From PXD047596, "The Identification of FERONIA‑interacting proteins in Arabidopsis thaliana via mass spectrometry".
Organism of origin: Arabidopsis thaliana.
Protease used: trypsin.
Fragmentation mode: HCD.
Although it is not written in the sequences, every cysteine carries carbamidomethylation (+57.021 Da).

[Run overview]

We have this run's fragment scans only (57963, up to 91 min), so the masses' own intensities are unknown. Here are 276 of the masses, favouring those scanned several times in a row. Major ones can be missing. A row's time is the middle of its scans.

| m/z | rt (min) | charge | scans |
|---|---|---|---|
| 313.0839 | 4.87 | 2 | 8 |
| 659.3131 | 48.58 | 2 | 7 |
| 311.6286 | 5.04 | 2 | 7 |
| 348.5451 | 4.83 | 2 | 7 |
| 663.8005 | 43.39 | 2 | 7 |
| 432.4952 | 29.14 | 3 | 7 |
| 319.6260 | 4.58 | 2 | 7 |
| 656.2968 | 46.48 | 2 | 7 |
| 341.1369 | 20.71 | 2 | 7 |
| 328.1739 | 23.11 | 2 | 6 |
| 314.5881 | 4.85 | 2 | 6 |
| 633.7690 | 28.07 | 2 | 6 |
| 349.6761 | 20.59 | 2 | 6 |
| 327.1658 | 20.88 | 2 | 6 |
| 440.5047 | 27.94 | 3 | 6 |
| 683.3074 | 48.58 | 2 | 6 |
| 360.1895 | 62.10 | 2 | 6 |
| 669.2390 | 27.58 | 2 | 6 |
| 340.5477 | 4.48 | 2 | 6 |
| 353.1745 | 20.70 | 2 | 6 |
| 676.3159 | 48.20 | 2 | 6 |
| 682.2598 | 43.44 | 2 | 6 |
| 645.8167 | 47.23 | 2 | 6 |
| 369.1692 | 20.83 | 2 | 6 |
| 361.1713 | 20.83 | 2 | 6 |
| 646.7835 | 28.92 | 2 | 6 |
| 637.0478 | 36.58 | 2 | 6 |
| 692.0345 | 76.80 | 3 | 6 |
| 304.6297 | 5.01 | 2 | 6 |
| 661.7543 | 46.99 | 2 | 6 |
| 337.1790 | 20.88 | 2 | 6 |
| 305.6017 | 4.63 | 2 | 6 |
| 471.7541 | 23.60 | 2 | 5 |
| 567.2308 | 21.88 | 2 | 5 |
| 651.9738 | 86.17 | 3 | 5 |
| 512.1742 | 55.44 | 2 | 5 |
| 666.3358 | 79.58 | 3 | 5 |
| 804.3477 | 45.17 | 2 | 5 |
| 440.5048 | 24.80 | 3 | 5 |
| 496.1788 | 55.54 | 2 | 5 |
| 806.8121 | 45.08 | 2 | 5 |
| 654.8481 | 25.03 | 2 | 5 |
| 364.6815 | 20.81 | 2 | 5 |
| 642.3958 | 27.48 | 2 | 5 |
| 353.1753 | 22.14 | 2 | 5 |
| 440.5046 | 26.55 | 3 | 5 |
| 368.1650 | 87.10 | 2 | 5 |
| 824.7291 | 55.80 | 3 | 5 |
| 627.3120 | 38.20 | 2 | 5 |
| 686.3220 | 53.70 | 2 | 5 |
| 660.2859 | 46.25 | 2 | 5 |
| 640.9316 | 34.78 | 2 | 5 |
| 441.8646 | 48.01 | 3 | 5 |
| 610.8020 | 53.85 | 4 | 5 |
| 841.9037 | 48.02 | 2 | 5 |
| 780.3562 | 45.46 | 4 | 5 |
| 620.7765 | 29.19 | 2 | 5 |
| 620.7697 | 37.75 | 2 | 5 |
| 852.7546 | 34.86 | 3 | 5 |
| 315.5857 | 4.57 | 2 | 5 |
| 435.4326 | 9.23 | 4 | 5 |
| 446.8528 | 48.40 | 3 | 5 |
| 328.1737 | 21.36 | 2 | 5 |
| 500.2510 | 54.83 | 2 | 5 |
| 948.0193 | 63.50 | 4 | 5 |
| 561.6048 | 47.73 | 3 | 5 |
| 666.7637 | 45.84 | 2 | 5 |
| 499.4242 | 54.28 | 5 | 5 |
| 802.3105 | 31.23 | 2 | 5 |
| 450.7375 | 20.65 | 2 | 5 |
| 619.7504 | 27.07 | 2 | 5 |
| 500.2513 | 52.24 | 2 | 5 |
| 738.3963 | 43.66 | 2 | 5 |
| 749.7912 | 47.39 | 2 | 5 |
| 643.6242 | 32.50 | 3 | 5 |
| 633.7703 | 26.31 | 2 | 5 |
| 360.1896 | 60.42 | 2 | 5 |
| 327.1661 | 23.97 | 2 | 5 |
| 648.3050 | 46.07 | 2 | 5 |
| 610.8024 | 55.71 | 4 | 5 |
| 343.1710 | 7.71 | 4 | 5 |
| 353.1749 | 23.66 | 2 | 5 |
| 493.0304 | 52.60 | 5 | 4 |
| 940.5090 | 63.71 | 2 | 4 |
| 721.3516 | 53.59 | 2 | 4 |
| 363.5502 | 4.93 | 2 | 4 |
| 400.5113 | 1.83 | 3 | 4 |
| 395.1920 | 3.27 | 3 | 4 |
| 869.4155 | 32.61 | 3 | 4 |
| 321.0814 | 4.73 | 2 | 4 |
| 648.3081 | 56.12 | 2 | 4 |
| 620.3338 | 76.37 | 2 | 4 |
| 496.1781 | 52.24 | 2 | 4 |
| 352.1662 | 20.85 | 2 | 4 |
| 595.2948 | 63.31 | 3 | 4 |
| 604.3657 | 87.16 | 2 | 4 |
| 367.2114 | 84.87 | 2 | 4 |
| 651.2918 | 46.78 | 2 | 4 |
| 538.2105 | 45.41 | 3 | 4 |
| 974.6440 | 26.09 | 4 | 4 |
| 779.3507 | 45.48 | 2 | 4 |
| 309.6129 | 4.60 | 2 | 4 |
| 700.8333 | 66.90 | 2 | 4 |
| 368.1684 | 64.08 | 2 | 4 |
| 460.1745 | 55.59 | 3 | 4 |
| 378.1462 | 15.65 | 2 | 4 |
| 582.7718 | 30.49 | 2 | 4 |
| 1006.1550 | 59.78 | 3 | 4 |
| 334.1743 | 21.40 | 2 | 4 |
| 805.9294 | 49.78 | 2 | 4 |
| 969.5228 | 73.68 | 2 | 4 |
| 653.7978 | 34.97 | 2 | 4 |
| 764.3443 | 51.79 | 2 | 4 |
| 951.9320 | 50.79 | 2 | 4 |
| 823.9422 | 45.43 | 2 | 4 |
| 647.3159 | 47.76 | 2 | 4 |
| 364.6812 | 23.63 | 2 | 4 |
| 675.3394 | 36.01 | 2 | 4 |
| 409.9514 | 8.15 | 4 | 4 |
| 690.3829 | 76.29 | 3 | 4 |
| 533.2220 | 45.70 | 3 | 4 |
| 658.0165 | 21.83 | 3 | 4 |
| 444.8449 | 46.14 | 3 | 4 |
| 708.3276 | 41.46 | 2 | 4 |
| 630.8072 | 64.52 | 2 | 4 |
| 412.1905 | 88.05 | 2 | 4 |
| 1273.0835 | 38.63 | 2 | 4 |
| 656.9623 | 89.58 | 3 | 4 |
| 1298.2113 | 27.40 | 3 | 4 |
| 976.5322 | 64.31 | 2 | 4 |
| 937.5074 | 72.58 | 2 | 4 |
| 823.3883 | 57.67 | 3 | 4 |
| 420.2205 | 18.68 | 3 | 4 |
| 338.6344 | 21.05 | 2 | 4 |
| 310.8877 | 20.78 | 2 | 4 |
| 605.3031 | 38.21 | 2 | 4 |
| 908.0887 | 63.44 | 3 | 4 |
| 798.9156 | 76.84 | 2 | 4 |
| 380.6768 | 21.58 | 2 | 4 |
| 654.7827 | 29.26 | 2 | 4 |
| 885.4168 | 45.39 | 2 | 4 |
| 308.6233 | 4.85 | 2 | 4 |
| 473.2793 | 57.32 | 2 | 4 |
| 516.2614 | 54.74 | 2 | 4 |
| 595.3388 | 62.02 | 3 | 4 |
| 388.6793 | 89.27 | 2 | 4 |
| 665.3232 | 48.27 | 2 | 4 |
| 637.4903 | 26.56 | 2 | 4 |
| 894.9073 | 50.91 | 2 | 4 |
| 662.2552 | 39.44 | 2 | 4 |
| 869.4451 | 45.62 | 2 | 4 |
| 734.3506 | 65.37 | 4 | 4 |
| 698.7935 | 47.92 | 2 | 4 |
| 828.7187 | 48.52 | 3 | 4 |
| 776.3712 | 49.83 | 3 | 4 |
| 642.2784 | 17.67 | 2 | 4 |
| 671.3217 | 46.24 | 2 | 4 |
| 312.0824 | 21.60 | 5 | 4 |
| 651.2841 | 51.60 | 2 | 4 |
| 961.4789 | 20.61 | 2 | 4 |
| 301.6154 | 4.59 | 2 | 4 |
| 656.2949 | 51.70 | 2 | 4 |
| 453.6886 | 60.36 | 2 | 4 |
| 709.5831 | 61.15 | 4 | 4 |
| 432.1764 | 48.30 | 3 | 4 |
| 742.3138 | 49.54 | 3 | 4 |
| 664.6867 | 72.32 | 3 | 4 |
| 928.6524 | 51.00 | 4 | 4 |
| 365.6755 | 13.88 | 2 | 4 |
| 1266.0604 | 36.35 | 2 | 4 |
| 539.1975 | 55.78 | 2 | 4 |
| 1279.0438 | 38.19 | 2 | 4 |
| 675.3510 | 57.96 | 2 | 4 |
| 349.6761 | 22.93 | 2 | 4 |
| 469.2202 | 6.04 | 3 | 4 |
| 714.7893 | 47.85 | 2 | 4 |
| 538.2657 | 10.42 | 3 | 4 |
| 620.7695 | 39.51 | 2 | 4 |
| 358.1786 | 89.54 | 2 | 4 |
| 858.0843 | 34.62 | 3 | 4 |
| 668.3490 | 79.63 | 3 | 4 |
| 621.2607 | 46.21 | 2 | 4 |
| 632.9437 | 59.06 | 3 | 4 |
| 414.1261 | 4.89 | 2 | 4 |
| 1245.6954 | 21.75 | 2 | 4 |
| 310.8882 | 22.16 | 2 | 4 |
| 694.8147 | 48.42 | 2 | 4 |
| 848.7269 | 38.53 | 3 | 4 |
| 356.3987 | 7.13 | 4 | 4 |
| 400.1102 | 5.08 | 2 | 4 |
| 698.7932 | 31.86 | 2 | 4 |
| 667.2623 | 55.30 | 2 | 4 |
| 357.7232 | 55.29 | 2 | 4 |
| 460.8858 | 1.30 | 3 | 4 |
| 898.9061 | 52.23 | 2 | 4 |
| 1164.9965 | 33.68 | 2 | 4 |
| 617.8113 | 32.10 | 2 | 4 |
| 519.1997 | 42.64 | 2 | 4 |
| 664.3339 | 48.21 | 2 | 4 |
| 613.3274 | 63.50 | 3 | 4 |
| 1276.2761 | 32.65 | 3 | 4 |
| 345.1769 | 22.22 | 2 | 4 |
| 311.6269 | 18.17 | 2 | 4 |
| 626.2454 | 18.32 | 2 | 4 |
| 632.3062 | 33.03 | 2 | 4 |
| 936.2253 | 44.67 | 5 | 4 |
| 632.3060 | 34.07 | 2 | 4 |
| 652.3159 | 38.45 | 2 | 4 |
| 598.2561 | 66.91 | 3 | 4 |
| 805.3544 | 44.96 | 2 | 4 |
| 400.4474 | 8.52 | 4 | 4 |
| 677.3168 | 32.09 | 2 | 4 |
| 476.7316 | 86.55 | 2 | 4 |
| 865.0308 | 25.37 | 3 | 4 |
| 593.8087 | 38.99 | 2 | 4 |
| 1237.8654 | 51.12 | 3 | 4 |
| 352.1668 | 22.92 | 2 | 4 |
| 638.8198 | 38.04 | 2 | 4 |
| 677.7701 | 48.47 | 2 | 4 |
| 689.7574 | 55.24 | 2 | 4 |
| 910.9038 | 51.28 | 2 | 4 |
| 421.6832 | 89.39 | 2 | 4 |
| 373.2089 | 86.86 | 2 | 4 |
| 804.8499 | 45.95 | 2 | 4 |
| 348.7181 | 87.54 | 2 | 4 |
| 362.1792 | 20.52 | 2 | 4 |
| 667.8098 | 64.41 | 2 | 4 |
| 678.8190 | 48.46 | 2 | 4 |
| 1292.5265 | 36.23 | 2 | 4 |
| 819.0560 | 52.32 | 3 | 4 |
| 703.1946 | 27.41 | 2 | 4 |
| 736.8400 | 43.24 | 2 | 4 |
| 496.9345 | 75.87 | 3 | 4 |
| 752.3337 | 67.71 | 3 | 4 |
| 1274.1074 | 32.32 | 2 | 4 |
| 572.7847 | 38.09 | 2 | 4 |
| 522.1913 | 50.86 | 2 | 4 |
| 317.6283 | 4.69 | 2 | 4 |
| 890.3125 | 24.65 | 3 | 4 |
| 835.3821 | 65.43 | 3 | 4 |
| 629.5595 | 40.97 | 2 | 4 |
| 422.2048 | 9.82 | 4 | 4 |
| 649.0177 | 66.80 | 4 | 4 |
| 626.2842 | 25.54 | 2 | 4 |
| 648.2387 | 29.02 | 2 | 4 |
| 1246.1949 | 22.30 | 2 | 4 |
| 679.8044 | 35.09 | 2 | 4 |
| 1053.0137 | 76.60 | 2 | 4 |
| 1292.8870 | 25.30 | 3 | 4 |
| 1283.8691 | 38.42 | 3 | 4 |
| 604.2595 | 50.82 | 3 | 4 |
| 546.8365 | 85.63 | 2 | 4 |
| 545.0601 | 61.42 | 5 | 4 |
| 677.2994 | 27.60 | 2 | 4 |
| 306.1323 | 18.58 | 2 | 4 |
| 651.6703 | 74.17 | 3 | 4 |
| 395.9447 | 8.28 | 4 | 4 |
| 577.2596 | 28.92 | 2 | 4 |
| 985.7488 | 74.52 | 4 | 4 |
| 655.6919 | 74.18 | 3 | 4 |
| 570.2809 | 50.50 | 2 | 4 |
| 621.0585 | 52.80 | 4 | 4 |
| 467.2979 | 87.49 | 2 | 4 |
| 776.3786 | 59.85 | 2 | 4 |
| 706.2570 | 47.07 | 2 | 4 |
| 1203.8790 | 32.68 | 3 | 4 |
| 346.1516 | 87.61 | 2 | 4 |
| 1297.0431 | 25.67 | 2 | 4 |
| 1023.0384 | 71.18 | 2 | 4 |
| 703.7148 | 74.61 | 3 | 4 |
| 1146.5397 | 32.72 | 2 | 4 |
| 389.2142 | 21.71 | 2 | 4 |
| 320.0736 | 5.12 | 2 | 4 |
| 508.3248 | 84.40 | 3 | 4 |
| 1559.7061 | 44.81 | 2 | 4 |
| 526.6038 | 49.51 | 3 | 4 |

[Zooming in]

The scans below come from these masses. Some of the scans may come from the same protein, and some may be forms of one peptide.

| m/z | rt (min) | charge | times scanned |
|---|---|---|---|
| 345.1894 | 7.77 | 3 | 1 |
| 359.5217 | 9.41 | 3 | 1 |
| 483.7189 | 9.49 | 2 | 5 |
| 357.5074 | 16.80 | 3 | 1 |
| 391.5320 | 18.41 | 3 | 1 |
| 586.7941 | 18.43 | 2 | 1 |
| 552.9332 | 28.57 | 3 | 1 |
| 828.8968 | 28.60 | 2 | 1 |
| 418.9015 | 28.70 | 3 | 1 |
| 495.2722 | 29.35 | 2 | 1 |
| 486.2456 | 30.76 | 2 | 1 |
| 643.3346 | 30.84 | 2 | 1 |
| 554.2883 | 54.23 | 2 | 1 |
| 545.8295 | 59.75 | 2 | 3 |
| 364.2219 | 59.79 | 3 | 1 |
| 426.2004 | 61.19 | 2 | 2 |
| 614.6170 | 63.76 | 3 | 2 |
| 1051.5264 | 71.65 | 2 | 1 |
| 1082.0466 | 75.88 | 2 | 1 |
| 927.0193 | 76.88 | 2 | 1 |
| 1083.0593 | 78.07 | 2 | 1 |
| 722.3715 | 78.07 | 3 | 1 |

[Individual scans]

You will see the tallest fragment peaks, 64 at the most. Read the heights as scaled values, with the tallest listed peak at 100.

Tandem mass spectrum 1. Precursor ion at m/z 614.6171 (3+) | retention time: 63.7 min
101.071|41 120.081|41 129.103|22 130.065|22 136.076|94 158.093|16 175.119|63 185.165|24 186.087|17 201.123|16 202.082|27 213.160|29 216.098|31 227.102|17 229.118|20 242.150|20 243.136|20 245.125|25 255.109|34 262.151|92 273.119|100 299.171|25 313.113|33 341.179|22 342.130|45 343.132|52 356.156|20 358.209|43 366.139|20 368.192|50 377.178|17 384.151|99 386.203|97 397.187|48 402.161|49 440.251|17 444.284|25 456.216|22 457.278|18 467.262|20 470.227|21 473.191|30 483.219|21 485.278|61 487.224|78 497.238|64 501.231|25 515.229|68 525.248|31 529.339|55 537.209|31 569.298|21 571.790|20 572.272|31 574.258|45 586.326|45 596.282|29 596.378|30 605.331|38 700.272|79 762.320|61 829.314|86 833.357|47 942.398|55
Ion assignments:
  175.119 y1
  262.151 y2
  377.178 y3
  537.209 y4
  700.272 y5
  829.314 y6
  942.398 y7
  216.098 b2
  572.272 b5
  158.093 y1-NH3
  245.125 y2-NH3
  342.130 y5-NH3 2+
  101.071 imm. Q
  136.076 imm. Y
Matches:
* NTQEVSQILEYCDSR (confidence 0.99)
From: D-2-hydroxyglutarate dehydrogenase, mitochondrial (D2HGDH, O23240)

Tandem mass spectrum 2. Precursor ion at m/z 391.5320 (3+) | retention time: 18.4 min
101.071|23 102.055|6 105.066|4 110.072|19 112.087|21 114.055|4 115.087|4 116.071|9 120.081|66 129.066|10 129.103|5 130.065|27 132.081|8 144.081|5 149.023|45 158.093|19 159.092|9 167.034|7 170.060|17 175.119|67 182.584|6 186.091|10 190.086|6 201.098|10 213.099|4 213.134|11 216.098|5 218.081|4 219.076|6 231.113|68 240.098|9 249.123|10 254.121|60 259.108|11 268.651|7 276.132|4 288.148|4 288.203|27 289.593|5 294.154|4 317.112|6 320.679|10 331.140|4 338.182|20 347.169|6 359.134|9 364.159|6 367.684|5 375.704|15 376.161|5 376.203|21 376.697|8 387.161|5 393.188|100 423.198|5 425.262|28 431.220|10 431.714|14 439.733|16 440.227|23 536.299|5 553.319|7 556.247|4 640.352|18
Ion assignments:
  175.119 y1
  288.203 y2
  425.262 y3
  213.134 y3 2+
  553.319 y4
  640.352 y5
  320.679 y5 2+
  158.093 y1-NH3
  536.299 y4-NH3
  268.651 y4-NH3 2+
  375.704 y6-H2O 2+
  439.733 y7-H2O 2+
  440.227 y7-NH3 2+
  259.108 b2-H2O
  387.161 b3-H2O
  102.055 a1
  249.123 a2
  101.071 imm. Q
  110.072 imm. H
  112.087 imm. R-NH3
  120.081 imm. F
Matches:
* EFQQSQHLR (confidence 0.99)
From: 2S seed storage protein 3 (AT2S3, P15459) (or a close relative)

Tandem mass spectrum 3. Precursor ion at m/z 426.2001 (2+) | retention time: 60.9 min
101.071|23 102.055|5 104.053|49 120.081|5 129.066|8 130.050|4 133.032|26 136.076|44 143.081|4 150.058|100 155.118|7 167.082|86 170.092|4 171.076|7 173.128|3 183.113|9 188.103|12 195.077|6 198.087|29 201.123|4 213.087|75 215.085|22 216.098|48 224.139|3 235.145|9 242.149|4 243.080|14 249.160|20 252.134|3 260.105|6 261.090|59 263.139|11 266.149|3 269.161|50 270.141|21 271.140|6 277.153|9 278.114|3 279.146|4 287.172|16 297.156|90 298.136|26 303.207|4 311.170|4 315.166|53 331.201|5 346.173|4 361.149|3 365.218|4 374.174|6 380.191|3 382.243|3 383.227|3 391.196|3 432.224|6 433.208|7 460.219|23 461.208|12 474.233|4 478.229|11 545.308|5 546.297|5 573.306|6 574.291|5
Ion assignments: nothing assigned
Matches: no reliable match

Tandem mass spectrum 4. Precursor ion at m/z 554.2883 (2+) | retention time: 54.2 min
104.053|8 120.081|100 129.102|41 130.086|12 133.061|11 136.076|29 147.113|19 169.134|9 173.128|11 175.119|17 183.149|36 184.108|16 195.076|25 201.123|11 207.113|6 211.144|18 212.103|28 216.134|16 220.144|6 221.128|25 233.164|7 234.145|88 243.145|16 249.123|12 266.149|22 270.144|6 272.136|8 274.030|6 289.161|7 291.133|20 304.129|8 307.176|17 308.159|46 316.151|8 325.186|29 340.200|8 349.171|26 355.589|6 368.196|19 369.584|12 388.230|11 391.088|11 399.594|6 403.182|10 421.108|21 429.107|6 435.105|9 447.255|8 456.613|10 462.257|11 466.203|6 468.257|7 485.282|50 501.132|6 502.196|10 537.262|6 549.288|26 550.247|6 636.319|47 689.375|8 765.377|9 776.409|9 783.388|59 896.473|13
Ion assignments:
  147.113 y1
  234.145 y2
  349.171 y3
  462.257 y4
  549.288 y5
  636.319 y6
  783.388 y7
  896.473 y8
  212.103 b2
  325.186 b3
  129.102 y1-H2O
  130.086 y1-NH3
  216.134 y2-H2O
  765.377 y7-H2O
  195.076 b2-NH3
  307.176 b3-H2O
  308.159 b3-NH3
  184.108 a2
  173.128 int. SL-CO
  183.149 int. PL-CO
  201.123 int. SL
  211.144 int. PL
  316.151 int. SLD
  403.182 int. SSLD
  120.081 imm. F
Matches:
* NPLFSSLDSK (confidence 0.99)
From: D-2-hydroxyglutarate dehydrogenase, mitochondrial (D2HGDH, O23240)

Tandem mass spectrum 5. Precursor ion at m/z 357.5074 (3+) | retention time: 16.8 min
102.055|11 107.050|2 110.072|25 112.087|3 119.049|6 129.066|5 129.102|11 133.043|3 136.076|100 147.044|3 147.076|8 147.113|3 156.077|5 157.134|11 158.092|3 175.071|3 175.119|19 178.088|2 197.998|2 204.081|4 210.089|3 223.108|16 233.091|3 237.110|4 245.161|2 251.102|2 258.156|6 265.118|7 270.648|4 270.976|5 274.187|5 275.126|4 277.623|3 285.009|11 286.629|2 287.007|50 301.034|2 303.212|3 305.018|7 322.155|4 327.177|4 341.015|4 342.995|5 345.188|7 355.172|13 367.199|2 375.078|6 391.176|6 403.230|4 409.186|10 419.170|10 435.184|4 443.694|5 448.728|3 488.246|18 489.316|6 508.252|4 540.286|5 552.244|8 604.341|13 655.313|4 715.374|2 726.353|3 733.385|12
Ion assignments:
  175.119 y1
  274.187 y2
  403.230 y3
  540.286 y4
  270.648 y4 2+
  655.313 y5
  726.353 y6
  443.694 y7 2+
  158.092 y1-NH3
  435.184 y7-NH3 2+
  157.134 a2
  102.055 imm. E
  110.072 imm. H
  112.087 imm. R-NH3
  133.043 imm. C(cam)
Matches:
* ALCADHEVR (confidence 0.99)
From: Small ribosomal subunit protein eS12z (RPS12A, Q9S9P1)

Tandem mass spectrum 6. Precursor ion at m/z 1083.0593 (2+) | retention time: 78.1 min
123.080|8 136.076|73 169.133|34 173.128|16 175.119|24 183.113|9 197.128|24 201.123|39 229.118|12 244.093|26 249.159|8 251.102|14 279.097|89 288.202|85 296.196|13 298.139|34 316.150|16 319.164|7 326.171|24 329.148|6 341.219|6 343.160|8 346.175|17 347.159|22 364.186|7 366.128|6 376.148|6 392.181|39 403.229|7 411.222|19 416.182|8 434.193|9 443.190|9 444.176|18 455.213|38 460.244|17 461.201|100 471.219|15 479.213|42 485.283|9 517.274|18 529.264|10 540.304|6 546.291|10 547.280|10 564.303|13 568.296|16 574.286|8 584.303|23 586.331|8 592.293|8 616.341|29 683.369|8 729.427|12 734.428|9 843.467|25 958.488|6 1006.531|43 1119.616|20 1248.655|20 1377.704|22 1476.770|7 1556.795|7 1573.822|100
Ion assignments:
  175.119 y1
  288.202 y2
  403.229 y3
  517.274 y4
  616.341 y5
  729.427 y6
  843.467 y7
  1006.531 y8
  1119.616 y9
  1248.655 y10
  1377.704 y11
  1476.770 y12
  1573.822 y13
  279.097 b2
  392.181 b3
  479.213 b4
  592.293 b5
  1556.795 y13-NH3
  461.201 b4-H2O
  574.286 b5-H2O
  251.102 a2
  364.186 a3
  564.303 a5
  169.133 int. PV-CO
  173.128 int. LS-CO
  183.113 int. LS-H2O
  197.128 int. PV
  201.123 int. LS
  229.118 int. DL
  298.139 int. DLS-H2O
  316.150 int. DLS
  326.171 int. PVE
  343.160 int. NDL
  455.213 int. PVEE
  568.296 int. PVEEI
  136.076 imm. Y
Matches:
* YDLSLPVEEIYNIVNDLR (confidence 0.99)
From: D-2-hydroxyglutarate dehydrogenase, mitochondrial (D2HGDH, O23240)

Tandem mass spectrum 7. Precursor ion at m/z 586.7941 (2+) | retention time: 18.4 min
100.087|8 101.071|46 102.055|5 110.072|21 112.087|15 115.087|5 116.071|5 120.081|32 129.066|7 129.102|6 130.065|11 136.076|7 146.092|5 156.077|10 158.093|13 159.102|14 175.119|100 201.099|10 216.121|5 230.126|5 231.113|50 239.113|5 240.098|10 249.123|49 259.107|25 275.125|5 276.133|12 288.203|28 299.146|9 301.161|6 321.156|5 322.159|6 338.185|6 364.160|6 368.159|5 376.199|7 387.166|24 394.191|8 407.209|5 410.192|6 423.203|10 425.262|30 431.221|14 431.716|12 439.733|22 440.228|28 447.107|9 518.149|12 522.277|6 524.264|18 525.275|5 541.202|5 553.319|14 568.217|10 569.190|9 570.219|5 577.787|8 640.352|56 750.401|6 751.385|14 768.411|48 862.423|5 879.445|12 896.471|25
Same neutral mass as scan 2, in a different charge state and at about the same time. Recurring here: scan 2's y1, y2, y3, y4 and y5.
Ion assignments:
  175.119 y1
  288.203 y2
  425.262 y3
  553.319 y4
  640.352 y5
  768.411 y6
  896.471 y7
  522.277 y8 2+
  158.093 y1-NH3
  750.401 y6-H2O
  751.385 y6-NH3
  376.199 y6-NH3 2+
  879.445 y7-NH3
  439.733 y7-H2O 2+
  440.228 y7-NH3 2+
  259.107 b2-H2O
  387.166 b3-H2O
  102.055 a1
  249.123 a2
  577.787 precursor-H2O 2+
  276.133 int. FQ
  101.071 imm. Q
  110.072 imm. H
  112.087 imm. R-NH3
  120.081 imm. F
Matches:
* EFQQSQHLR (confidence 0.99)
From: 2S seed storage protein 3 (AT2S3, P15459) (or a close relative)

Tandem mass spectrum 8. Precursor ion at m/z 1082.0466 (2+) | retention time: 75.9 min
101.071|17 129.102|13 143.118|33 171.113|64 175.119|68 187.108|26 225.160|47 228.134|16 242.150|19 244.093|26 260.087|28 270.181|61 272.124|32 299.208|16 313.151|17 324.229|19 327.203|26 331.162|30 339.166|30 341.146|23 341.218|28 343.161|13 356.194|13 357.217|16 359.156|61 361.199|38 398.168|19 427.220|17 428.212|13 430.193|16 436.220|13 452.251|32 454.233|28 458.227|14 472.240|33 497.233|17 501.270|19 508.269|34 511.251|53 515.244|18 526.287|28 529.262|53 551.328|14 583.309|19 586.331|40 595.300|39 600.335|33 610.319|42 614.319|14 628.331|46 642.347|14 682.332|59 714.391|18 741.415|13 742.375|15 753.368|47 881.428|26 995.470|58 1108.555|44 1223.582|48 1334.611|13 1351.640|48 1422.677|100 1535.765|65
Ion assignments:
  175.119 y1
  361.199 y2
  508.269 y3
  595.300 y4
  682.332 y5
  753.368 y6
  881.428 y7
  995.470 y8
  1108.555 y9
  1223.582 y10
  1351.640 y11
  1422.677 y12
  1535.765 y13
  171.113 b2
  270.181 b3
  357.217 b4
  472.240 b5
  529.262 b6
  628.331 b7
  741.415 b8
  1334.611 y11-NH3
  454.233 b5-H2O
  511.251 b6-H2O
  610.319 b7-H2O
  143.118 a2
  501.270 a6
  600.335 a7
  187.108 int. VS
  228.134 int. IN
  244.093 int. QD
  260.087 int. SDG
  272.124 int. DGV
  341.218 int. GVIA
  343.161 int. DIN
  356.194 int. INQ
  359.156 int. VSDG
  428.212 int. IAQD
  101.071 imm. Q
Matches:
* GLVSDGVIAQDINQASSFWR (confidence 0.99)
From: D-2-hydroxyglutarate dehydrogenase, mitochondrial (D2HGDH, O23240)

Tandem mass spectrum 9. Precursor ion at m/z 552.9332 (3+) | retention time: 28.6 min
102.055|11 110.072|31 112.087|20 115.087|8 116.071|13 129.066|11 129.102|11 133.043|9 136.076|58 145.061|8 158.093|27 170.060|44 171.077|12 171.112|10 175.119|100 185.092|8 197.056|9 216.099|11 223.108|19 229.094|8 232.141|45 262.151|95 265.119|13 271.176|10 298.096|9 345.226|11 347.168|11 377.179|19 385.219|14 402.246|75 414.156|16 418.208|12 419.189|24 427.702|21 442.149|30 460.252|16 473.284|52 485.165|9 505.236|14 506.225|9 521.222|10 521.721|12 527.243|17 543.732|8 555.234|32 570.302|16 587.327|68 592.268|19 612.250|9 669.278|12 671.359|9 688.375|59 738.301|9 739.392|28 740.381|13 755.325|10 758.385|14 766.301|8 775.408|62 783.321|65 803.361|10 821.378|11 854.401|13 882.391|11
Ion assignments:
  175.119 y1
  345.226 y3
  402.246 y4
  473.284 y5
  587.327 y6
  688.375 y7
  775.408 y8
  145.061 b2
  442.149 b4
  555.234 b5
  669.278 b7
  783.321 b8
  882.391 b9
  158.093 y1-NH3
  271.176 y2-NH3
  385.219 y4-NH3
  570.302 y6-NH3
  758.385 y8-NH3
  766.301 b8-NH3
  414.156 a4
  527.243 a5
  755.325 a8
  854.401 a9
  129.066 int. AG
  171.112 int. IG
  216.099 int. TN
  229.094 int. GGN
  298.096 int. CH
  110.072 imm. H
  112.087 imm. R-NH3
  133.043 imm. C(cam)
Matches:
* GSCHIGGNVSTNAGGLR (confidence 0.99)
From: D-2-hydroxyglutarate dehydrogenase, mitochondrial (D2HGDH, O23240)

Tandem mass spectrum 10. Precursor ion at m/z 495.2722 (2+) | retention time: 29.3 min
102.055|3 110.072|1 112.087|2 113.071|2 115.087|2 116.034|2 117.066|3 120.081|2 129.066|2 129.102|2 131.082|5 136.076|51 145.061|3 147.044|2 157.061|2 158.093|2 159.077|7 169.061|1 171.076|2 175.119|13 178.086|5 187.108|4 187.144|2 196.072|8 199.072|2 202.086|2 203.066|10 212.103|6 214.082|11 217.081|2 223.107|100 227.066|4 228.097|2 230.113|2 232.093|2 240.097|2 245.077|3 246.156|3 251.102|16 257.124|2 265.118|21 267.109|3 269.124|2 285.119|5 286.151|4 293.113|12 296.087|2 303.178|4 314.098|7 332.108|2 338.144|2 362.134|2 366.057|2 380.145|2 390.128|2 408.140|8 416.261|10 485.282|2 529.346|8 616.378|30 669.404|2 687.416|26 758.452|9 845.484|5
Ion assignments:
  175.119 y1
  303.178 y2
  416.261 y3
  529.346 y4
  616.378 y5
  687.416 y6
  758.452 y7
  845.484 y8
  145.061 b2
  232.093 b3
  158.093 y1-NH3
  286.151 y2-NH3
  669.404 y6-H2O
  214.082 b3-H2O
  285.119 b4-H2O
  117.066 a2
  212.103 int. SAA-H2O
  230.113 int. SAA
  112.087 imm. R-NH3
Matches:
* GSSAASLIQR (confidence 0.99)
From: D-2-hydroxyglutarate dehydrogenase, mitochondrial (D2HGDH, O23240)

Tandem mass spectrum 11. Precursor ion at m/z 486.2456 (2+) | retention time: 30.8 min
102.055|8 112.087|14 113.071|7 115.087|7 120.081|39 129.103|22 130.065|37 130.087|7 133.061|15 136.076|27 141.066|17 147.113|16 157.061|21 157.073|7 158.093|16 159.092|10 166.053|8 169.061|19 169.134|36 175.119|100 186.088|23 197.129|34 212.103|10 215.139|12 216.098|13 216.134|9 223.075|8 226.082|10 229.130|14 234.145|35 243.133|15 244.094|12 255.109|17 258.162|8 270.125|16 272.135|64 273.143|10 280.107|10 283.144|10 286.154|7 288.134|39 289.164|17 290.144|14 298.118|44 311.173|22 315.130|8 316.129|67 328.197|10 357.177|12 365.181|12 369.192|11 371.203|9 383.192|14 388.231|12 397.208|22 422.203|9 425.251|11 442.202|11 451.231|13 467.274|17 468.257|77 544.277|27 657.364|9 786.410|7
Ion assignments:
  147.113 y1
  234.145 y2
  397.208 y3
  544.277 y4
  657.364 y5
  786.410 y6
  186.088 b2
  315.130 b3
  129.103 y1-H2O
  130.087 y1-NH3
  216.134 y2-H2O
  169.061 b2-NH3
  158.093 a2
  357.177 int. NEI
  102.055 imm. E
  120.081 imm. F
  136.076 imm. Y
Matches:
* ANEIFYSK (confidence 0.99)
From: D-2-hydroxyglutarate dehydrogenase, mitochondrial (D2HGDH, O23240)

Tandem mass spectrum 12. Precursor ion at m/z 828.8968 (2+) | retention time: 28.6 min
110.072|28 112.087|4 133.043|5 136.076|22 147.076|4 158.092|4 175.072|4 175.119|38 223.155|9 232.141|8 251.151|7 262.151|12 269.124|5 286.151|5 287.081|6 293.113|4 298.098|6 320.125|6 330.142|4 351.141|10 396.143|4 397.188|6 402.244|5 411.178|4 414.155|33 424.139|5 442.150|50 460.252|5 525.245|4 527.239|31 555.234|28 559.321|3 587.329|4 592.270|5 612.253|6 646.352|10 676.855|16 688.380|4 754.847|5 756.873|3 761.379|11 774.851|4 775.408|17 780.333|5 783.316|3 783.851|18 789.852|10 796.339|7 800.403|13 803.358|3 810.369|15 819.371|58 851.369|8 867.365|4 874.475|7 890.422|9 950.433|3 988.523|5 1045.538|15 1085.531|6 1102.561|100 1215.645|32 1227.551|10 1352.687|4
The same neutral mass as scan 9, at another charge and at about the same time. Recurring here: that scan's b4, b5, b8, y1, y4, y6, y7 and y8.
Ion assignments:
  175.119 y1
  402.244 y4
  587.329 y6
  688.380 y7
  775.408 y8
  874.475 y9
  988.523 y10
  1045.538 y11
  1102.561 y12
  1215.645 y13
  1352.687 y14
  676.855 y14 2+
  756.873 y15 2+
  442.150 b4
  555.234 b5
  612.253 b6
  783.316 b8
  158.092 y1-NH3
  1085.531 y12-NH3
  287.081 b3-H2O
  424.139 b4-H2O
  414.155 a4
  527.239 a5
  223.155 int. HI-CO
  251.151 int. HI
  298.098 int. CH
  411.178 int. CHI
  110.072 imm. H
  112.087 imm. R-NH3
  133.043 imm. C(cam)
Matches:
* GSCHIGGNVSTNAGGLR (confidence 0.99)
From: D-2-hydroxyglutarate dehydrogenase, mitochondrial (D2HGDH, O23240)

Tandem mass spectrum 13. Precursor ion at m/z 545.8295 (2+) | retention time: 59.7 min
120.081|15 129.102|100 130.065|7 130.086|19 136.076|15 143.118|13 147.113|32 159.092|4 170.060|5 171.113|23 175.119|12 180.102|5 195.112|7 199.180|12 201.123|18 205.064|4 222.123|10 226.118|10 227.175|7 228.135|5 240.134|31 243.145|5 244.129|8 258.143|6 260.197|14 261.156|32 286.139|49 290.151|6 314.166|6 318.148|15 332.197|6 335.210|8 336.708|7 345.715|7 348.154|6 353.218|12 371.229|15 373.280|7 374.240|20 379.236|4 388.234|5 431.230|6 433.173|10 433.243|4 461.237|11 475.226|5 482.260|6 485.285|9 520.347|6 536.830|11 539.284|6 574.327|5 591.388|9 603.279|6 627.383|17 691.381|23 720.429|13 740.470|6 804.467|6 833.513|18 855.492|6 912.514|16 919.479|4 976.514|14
Ion assignments:
  147.113 y1
  260.197 y2
  373.280 y3
  520.347 y4
  591.388 y5
  720.429 y6
  833.513 y7
  258.143 b2
  371.229 b3
  129.102 y1-H2O
  130.086 y1-NH3
  240.134 b2-H2O
  353.218 b3-H2O
  482.260 b4-H2O
  332.197 int. AFL
  348.154 int. EAF
  461.237 int. LEAF
  120.081 imm. F
Matches:
* EKLEAFLLK (confidence 0.99)
From: D-2-hydroxyglutarate dehydrogenase, mitochondrial (D2HGDH, O23240)
Likely also present: LGDIM[Oxidation]GLLNK, 2+, precursor 545.30. Ions: b2 171.113, y2 261.156, b3 286.139, y3 374.240, b6 603.279, y6 691.381, y7 804.467, y9 976.514

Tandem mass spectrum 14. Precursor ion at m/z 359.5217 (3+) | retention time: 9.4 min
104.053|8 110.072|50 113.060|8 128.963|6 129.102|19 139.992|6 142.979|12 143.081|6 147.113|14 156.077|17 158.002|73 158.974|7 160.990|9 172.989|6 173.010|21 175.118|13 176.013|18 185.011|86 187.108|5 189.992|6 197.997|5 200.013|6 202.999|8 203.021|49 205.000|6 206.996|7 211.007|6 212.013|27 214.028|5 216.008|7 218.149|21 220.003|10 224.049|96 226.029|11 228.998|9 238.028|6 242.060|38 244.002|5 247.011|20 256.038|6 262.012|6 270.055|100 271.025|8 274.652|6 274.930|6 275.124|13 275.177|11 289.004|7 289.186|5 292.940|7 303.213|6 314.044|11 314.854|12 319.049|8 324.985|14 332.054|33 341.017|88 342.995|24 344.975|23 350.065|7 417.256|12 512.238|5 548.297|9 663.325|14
Ion assignments:
  175.118 y1
  303.213 y2
  417.256 y3
  548.297 y4
  274.652 y4 2+
  663.325 y5
  512.238 b5-NH3
  104.053 imm. M
Matches:
* KADVDMNKR (confidence 0.90)
From: Small ribosomal subunit protein uS13z/uS13y/uS13x (RPS18A, P34788)

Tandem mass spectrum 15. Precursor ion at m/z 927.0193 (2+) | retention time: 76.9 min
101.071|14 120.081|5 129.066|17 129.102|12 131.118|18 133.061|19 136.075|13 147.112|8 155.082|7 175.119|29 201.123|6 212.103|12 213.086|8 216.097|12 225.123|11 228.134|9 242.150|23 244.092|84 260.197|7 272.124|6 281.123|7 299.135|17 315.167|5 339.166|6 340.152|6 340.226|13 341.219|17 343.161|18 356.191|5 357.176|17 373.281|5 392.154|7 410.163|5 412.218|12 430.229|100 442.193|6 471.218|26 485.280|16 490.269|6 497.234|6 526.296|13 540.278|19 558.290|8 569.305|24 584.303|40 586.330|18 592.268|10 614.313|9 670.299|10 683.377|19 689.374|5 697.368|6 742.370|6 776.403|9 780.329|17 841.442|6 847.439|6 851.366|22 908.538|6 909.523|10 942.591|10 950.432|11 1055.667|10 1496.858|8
Ion assignments:
  147.112 y1
  260.197 y2
  373.281 y3
  942.591 y8
  1055.667 y9
  1496.858 y13
  242.150 b2
  357.176 b3
  670.299 b6
  129.102 y1-H2O
  225.123 b2-NH3
  339.166 b3-H2O
  340.152 b3-NH3
  101.071 imm. Q
Matches:
* LQDPDTQLDIVELLIK (confidence 0.90)
From: Pulmonary surfactant-associated protein B (AT9943_LOCUS13360, A0A7G2EQK4)

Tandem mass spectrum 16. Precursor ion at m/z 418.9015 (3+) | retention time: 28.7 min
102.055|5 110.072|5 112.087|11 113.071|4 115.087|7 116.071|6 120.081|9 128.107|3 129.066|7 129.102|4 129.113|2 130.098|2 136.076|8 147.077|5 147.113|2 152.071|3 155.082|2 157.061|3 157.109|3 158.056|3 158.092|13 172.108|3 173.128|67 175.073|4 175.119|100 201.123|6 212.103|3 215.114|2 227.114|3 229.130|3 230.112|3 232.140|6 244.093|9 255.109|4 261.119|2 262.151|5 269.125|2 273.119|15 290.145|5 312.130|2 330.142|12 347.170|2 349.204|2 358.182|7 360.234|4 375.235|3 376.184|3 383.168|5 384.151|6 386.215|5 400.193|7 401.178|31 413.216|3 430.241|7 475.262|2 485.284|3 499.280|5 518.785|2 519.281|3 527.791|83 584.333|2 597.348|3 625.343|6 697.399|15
Ion assignments:
  175.119 y1
  232.140 y2
  430.241 y4
  697.399 y7
  349.204 y7 2+
  499.280 y10 2+
  527.791 y11 2+
  584.333 y12 2+
  201.123 b2
  157.109 y1-H2O
  158.092 y1-NH3
  215.114 y2-NH3
  413.216 y4-NH3
  518.785 y11-H2O 2+
  519.281 y11-NH3 2+
  173.128 a2
  155.082 int. PG
  358.182 int. GGSR
  112.087 imm. R-NH3
  129.113 imm. R
Matches:
* SLGGSRPGLPTGR (confidence 0.99)
From: Plastid-lipid-associated protein 6, chloroplastic (PAP6, Q9LW57)

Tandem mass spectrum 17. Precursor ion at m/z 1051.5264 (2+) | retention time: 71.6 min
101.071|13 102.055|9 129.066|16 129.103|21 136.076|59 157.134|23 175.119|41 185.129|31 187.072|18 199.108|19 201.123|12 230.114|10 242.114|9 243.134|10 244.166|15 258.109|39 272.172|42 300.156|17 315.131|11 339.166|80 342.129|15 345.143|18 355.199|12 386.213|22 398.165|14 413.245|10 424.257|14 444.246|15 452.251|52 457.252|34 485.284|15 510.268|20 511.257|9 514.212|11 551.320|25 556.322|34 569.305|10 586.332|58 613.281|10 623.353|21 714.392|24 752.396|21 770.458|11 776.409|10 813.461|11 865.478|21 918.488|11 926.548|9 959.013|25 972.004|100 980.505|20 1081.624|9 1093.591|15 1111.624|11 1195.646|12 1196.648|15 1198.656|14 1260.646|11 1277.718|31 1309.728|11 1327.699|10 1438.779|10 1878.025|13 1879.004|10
Ion assignments:
  175.119 y1
  272.172 y2
  386.213 y3
  457.252 y4
  556.322 y5
  770.458 y7
  129.066 b2
  258.109 b3
  511.257 b6-H2O
  101.071 a2
  230.114 a3
  300.156 int. GEL
  102.055 imm. E
Matches:
* AGELSAAEIDN[Deamidated]LM[Oxidation]TIVANPR (confidence 0.80)
From: Small ribosomal subunit protein uS13z/uS13y/uS13x (RPS18A, P34788), if the peptide is right

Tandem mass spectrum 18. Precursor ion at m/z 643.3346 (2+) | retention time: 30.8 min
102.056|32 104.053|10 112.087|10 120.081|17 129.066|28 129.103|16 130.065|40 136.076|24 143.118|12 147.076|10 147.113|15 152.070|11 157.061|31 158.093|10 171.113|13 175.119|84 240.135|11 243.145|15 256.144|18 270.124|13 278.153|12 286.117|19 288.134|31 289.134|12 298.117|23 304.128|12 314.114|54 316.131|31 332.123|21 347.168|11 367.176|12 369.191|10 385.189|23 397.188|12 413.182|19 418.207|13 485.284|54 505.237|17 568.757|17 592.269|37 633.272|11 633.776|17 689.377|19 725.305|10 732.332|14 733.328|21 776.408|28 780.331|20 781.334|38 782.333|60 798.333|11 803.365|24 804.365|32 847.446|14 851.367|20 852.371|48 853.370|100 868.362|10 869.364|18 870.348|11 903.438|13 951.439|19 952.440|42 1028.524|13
Ion assignments:
  147.113 y1
  278.153 y2
  1028.524 y10
  129.103 y1-H2O
  240.135 b3-H2O
  102.056 imm. E
  104.053 imm. M
Matches:
* GSISAEHGLGVMK (confidence 0.90)
From: D-2-hydroxyglutarate dehydrogenase, mitochondrial (D2HGDH, O23240)

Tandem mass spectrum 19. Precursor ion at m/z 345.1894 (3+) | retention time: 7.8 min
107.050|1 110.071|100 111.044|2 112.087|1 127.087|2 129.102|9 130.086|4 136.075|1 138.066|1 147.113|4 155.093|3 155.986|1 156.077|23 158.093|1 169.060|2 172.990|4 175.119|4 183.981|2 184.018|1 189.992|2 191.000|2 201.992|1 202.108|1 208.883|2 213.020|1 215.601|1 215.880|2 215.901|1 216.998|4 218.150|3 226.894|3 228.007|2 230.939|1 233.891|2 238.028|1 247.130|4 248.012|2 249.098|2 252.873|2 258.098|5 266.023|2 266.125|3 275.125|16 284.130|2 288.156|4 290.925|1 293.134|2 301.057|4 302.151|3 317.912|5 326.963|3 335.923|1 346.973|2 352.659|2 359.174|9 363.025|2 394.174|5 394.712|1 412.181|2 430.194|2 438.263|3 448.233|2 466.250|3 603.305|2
Ion assignments:
  147.113 y1
  218.150 y2
  266.125 b2
  603.305 b5
  302.151 b5 2+
  359.174 b6 2+
  129.102 y1-H2O
  130.086 y1-NH3
  249.098 b2-NH3
  448.233 b4-H2O
  110.071 imm. H
Matches:
* HQLSHNVAK (confidence 0.98)
From: NADH--cytochrome b5 reductase 1 (CBR1, Q9ZNT1)

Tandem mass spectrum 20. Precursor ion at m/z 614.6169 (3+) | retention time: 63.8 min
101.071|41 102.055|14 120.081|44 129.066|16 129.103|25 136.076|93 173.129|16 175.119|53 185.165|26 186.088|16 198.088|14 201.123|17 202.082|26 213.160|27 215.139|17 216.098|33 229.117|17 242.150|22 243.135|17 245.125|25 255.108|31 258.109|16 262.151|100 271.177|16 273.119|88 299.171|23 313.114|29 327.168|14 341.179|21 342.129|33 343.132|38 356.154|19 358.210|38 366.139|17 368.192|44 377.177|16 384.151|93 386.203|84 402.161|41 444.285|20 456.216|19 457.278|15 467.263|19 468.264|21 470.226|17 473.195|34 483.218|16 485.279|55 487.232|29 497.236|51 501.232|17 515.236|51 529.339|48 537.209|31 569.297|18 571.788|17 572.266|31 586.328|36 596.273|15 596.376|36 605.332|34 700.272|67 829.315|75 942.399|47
The same precursor as scan 1 and at about the same time. Recurring here: that scan's b5, y1, y2, y3, y4, y5, y6 and y7.
Ion assignments:
  175.119 y1
  262.151 y2
  377.177 y3
  537.209 y4
  700.272 y5
  829.315 y6
  942.399 y7
  216.098 b2
  473.195 b4
  572.266 b5
  245.125 y2-NH3
  342.129 y5-NH3 2+
  198.088 b2-H2O
  101.071 imm. Q
  102.055 imm. E
  136.076 imm. Y
Matches:
* NTQEVSQILEYCDSR (confidence 0.99)
From: D-2-hydroxyglutarate dehydrogenase, mitochondrial (D2HGDH, O23240)

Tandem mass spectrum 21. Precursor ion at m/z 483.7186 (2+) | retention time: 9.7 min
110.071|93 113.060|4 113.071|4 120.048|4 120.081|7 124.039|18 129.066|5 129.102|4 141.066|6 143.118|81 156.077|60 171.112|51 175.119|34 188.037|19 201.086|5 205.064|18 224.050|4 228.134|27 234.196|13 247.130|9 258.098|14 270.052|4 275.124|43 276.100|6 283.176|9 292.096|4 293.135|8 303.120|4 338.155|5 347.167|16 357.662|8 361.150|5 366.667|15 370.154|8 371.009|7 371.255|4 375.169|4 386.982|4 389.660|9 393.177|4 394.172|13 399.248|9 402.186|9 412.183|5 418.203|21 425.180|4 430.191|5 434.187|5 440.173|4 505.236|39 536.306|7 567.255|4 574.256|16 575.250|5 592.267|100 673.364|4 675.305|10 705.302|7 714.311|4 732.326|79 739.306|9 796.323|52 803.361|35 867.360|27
Ion assignments: nothing assigned
Matches: no reliable match

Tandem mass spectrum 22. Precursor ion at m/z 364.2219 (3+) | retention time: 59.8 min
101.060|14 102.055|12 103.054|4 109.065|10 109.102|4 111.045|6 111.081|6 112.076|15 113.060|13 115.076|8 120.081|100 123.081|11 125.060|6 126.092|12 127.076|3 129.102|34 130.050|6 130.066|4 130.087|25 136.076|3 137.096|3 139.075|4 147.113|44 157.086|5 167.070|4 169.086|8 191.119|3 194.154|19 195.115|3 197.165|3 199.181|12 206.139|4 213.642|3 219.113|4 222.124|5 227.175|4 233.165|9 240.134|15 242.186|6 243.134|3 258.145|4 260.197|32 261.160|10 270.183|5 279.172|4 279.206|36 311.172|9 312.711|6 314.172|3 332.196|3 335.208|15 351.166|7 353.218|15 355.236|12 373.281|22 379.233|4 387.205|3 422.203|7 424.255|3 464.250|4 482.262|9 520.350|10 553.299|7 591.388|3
Same neutral mass as scan 13, in a different charge state and at about the same time. Recurring here: scan 13's b2, y1, y2, y3, y4 and y5.
Ion assignments:
  147.113 y1
  260.197 y2
  373.281 y3
  520.350 y4
  591.388 y5
  258.145 b2
  129.102 y1-H2O
  130.087 y1-NH3
  242.186 y2-H2O
  240.134 b2-H2O
  353.218 b3-H2O
  482.262 b4-H2O
  553.299 b5-H2O
  102.055 a1
  191.119 int. AF-CO
  199.181 int. LL-CO
  219.113 int. AF
  227.175 int. LL
  233.165 int. FL-CO
  243.134 int. LE
  261.160 int. FL
  314.172 int. LEA
  332.196 int. AFL
  120.081 imm. F
Matches:
* EKLEAFLLK (confidence 0.99)
From: D-2-hydroxyglutarate dehydrogenase, mitochondrial (D2HGDH, O23240)

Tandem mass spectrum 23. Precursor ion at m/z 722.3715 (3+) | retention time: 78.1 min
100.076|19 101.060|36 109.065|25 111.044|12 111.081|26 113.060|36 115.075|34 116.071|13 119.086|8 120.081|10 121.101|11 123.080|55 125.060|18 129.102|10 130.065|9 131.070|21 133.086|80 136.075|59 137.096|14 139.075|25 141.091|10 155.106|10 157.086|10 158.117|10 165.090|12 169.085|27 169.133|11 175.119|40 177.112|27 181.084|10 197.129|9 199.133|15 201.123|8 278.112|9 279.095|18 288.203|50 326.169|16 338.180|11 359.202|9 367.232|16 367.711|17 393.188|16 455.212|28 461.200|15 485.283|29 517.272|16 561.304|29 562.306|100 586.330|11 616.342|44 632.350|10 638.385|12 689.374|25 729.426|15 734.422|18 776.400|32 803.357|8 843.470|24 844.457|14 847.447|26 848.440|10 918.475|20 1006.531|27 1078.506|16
Same neutral mass as scan 6, in a different charge state and at about the same time. Recurring here: scan 6's b2, y1, y2, y4, y5, y6, y7 and y8.
Ion assignments:
  175.119 y1
  288.203 y2
  517.272 y4
  616.342 y5
  729.426 y6
  843.470 y7
  1006.531 y8
  279.095 b2
  461.200 b4-H2O
  326.169 int. PVE
  455.212 int. PVEE
  136.075 imm. Y
Matches:
* YDLSLPVEEIYNIVNDLR (confidence 0.90)
From: D-2-hydroxyglutarate dehydrogenase, mitochondrial (D2HGDH, O23240)

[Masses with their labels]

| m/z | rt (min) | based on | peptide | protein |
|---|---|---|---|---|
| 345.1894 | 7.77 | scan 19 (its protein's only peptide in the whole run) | HQLSHNVAK | CBR1 (rests on one peptide) |
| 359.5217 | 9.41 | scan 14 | KADVDMNKR | RPS18A |
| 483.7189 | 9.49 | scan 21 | unknown | - |
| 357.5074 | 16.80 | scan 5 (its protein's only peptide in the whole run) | ALCADHEVR | RPS12A (rests on one peptide) |
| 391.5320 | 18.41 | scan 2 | EFQQSQHLR | AT2S3 (or a close relative) |
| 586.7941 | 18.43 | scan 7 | EFQQSQHLR | AT2S3 (or a close relative) |
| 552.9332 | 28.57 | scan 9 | GSCHIGGNVSTNAGGLR | D2HGDH |
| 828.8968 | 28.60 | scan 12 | GSCHIGGNVSTNAGGLR | D2HGDH |
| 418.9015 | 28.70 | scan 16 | SLGGSRPGLPTGR | PAP6 |
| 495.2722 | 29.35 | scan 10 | GSSAASLIQR | D2HGDH |
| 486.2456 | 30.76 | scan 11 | ANEIFYSK | D2HGDH |
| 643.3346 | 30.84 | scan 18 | GSISAEHGLGVMK | D2HGDH |
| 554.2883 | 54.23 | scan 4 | NPLFSSLDSK | D2HGDH |
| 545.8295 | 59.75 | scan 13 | EKLEAFLLK | D2HGDH |
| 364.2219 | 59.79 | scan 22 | EKLEAFLLK | D2HGDH |
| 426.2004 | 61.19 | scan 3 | unknown | - |
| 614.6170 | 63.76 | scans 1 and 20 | NTQEVSQILEYCDSR | D2HGDH |
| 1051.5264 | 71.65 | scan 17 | AGELSAAEIDN[Deamidated]LM[Oxidation]TIVANPR (uncertain) | RPS18A, if the peptide is right |
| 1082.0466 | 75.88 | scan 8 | GLVSDGVIAQDINQASSFWR | D2HGDH |
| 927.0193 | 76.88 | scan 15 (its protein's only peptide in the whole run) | LQDPDTQLDIVELLIK | Pulmonary surfactant-associated protein B (A0A7G2EQK4) (rests on one peptide) |
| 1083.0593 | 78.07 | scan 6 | YDLSLPVEEIYNIVNDLR | D2HGDH |
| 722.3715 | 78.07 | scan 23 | YDLSLPVEEIYNIVNDLR | D2HGDH |

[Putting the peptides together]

- Scans 1, 4, 6, 8, 9, 10, 11, 12, 13, 18, 20, 22 and 23: 9 peptides of D-2-hydroxyglutarate dehydrogenase, mitochondrial (D2HGDH, O23240). These scans cover residues 79-98, 142-156, 230-246, 388-396, 401-420, 438-455 and 505-525 of its 559 residues.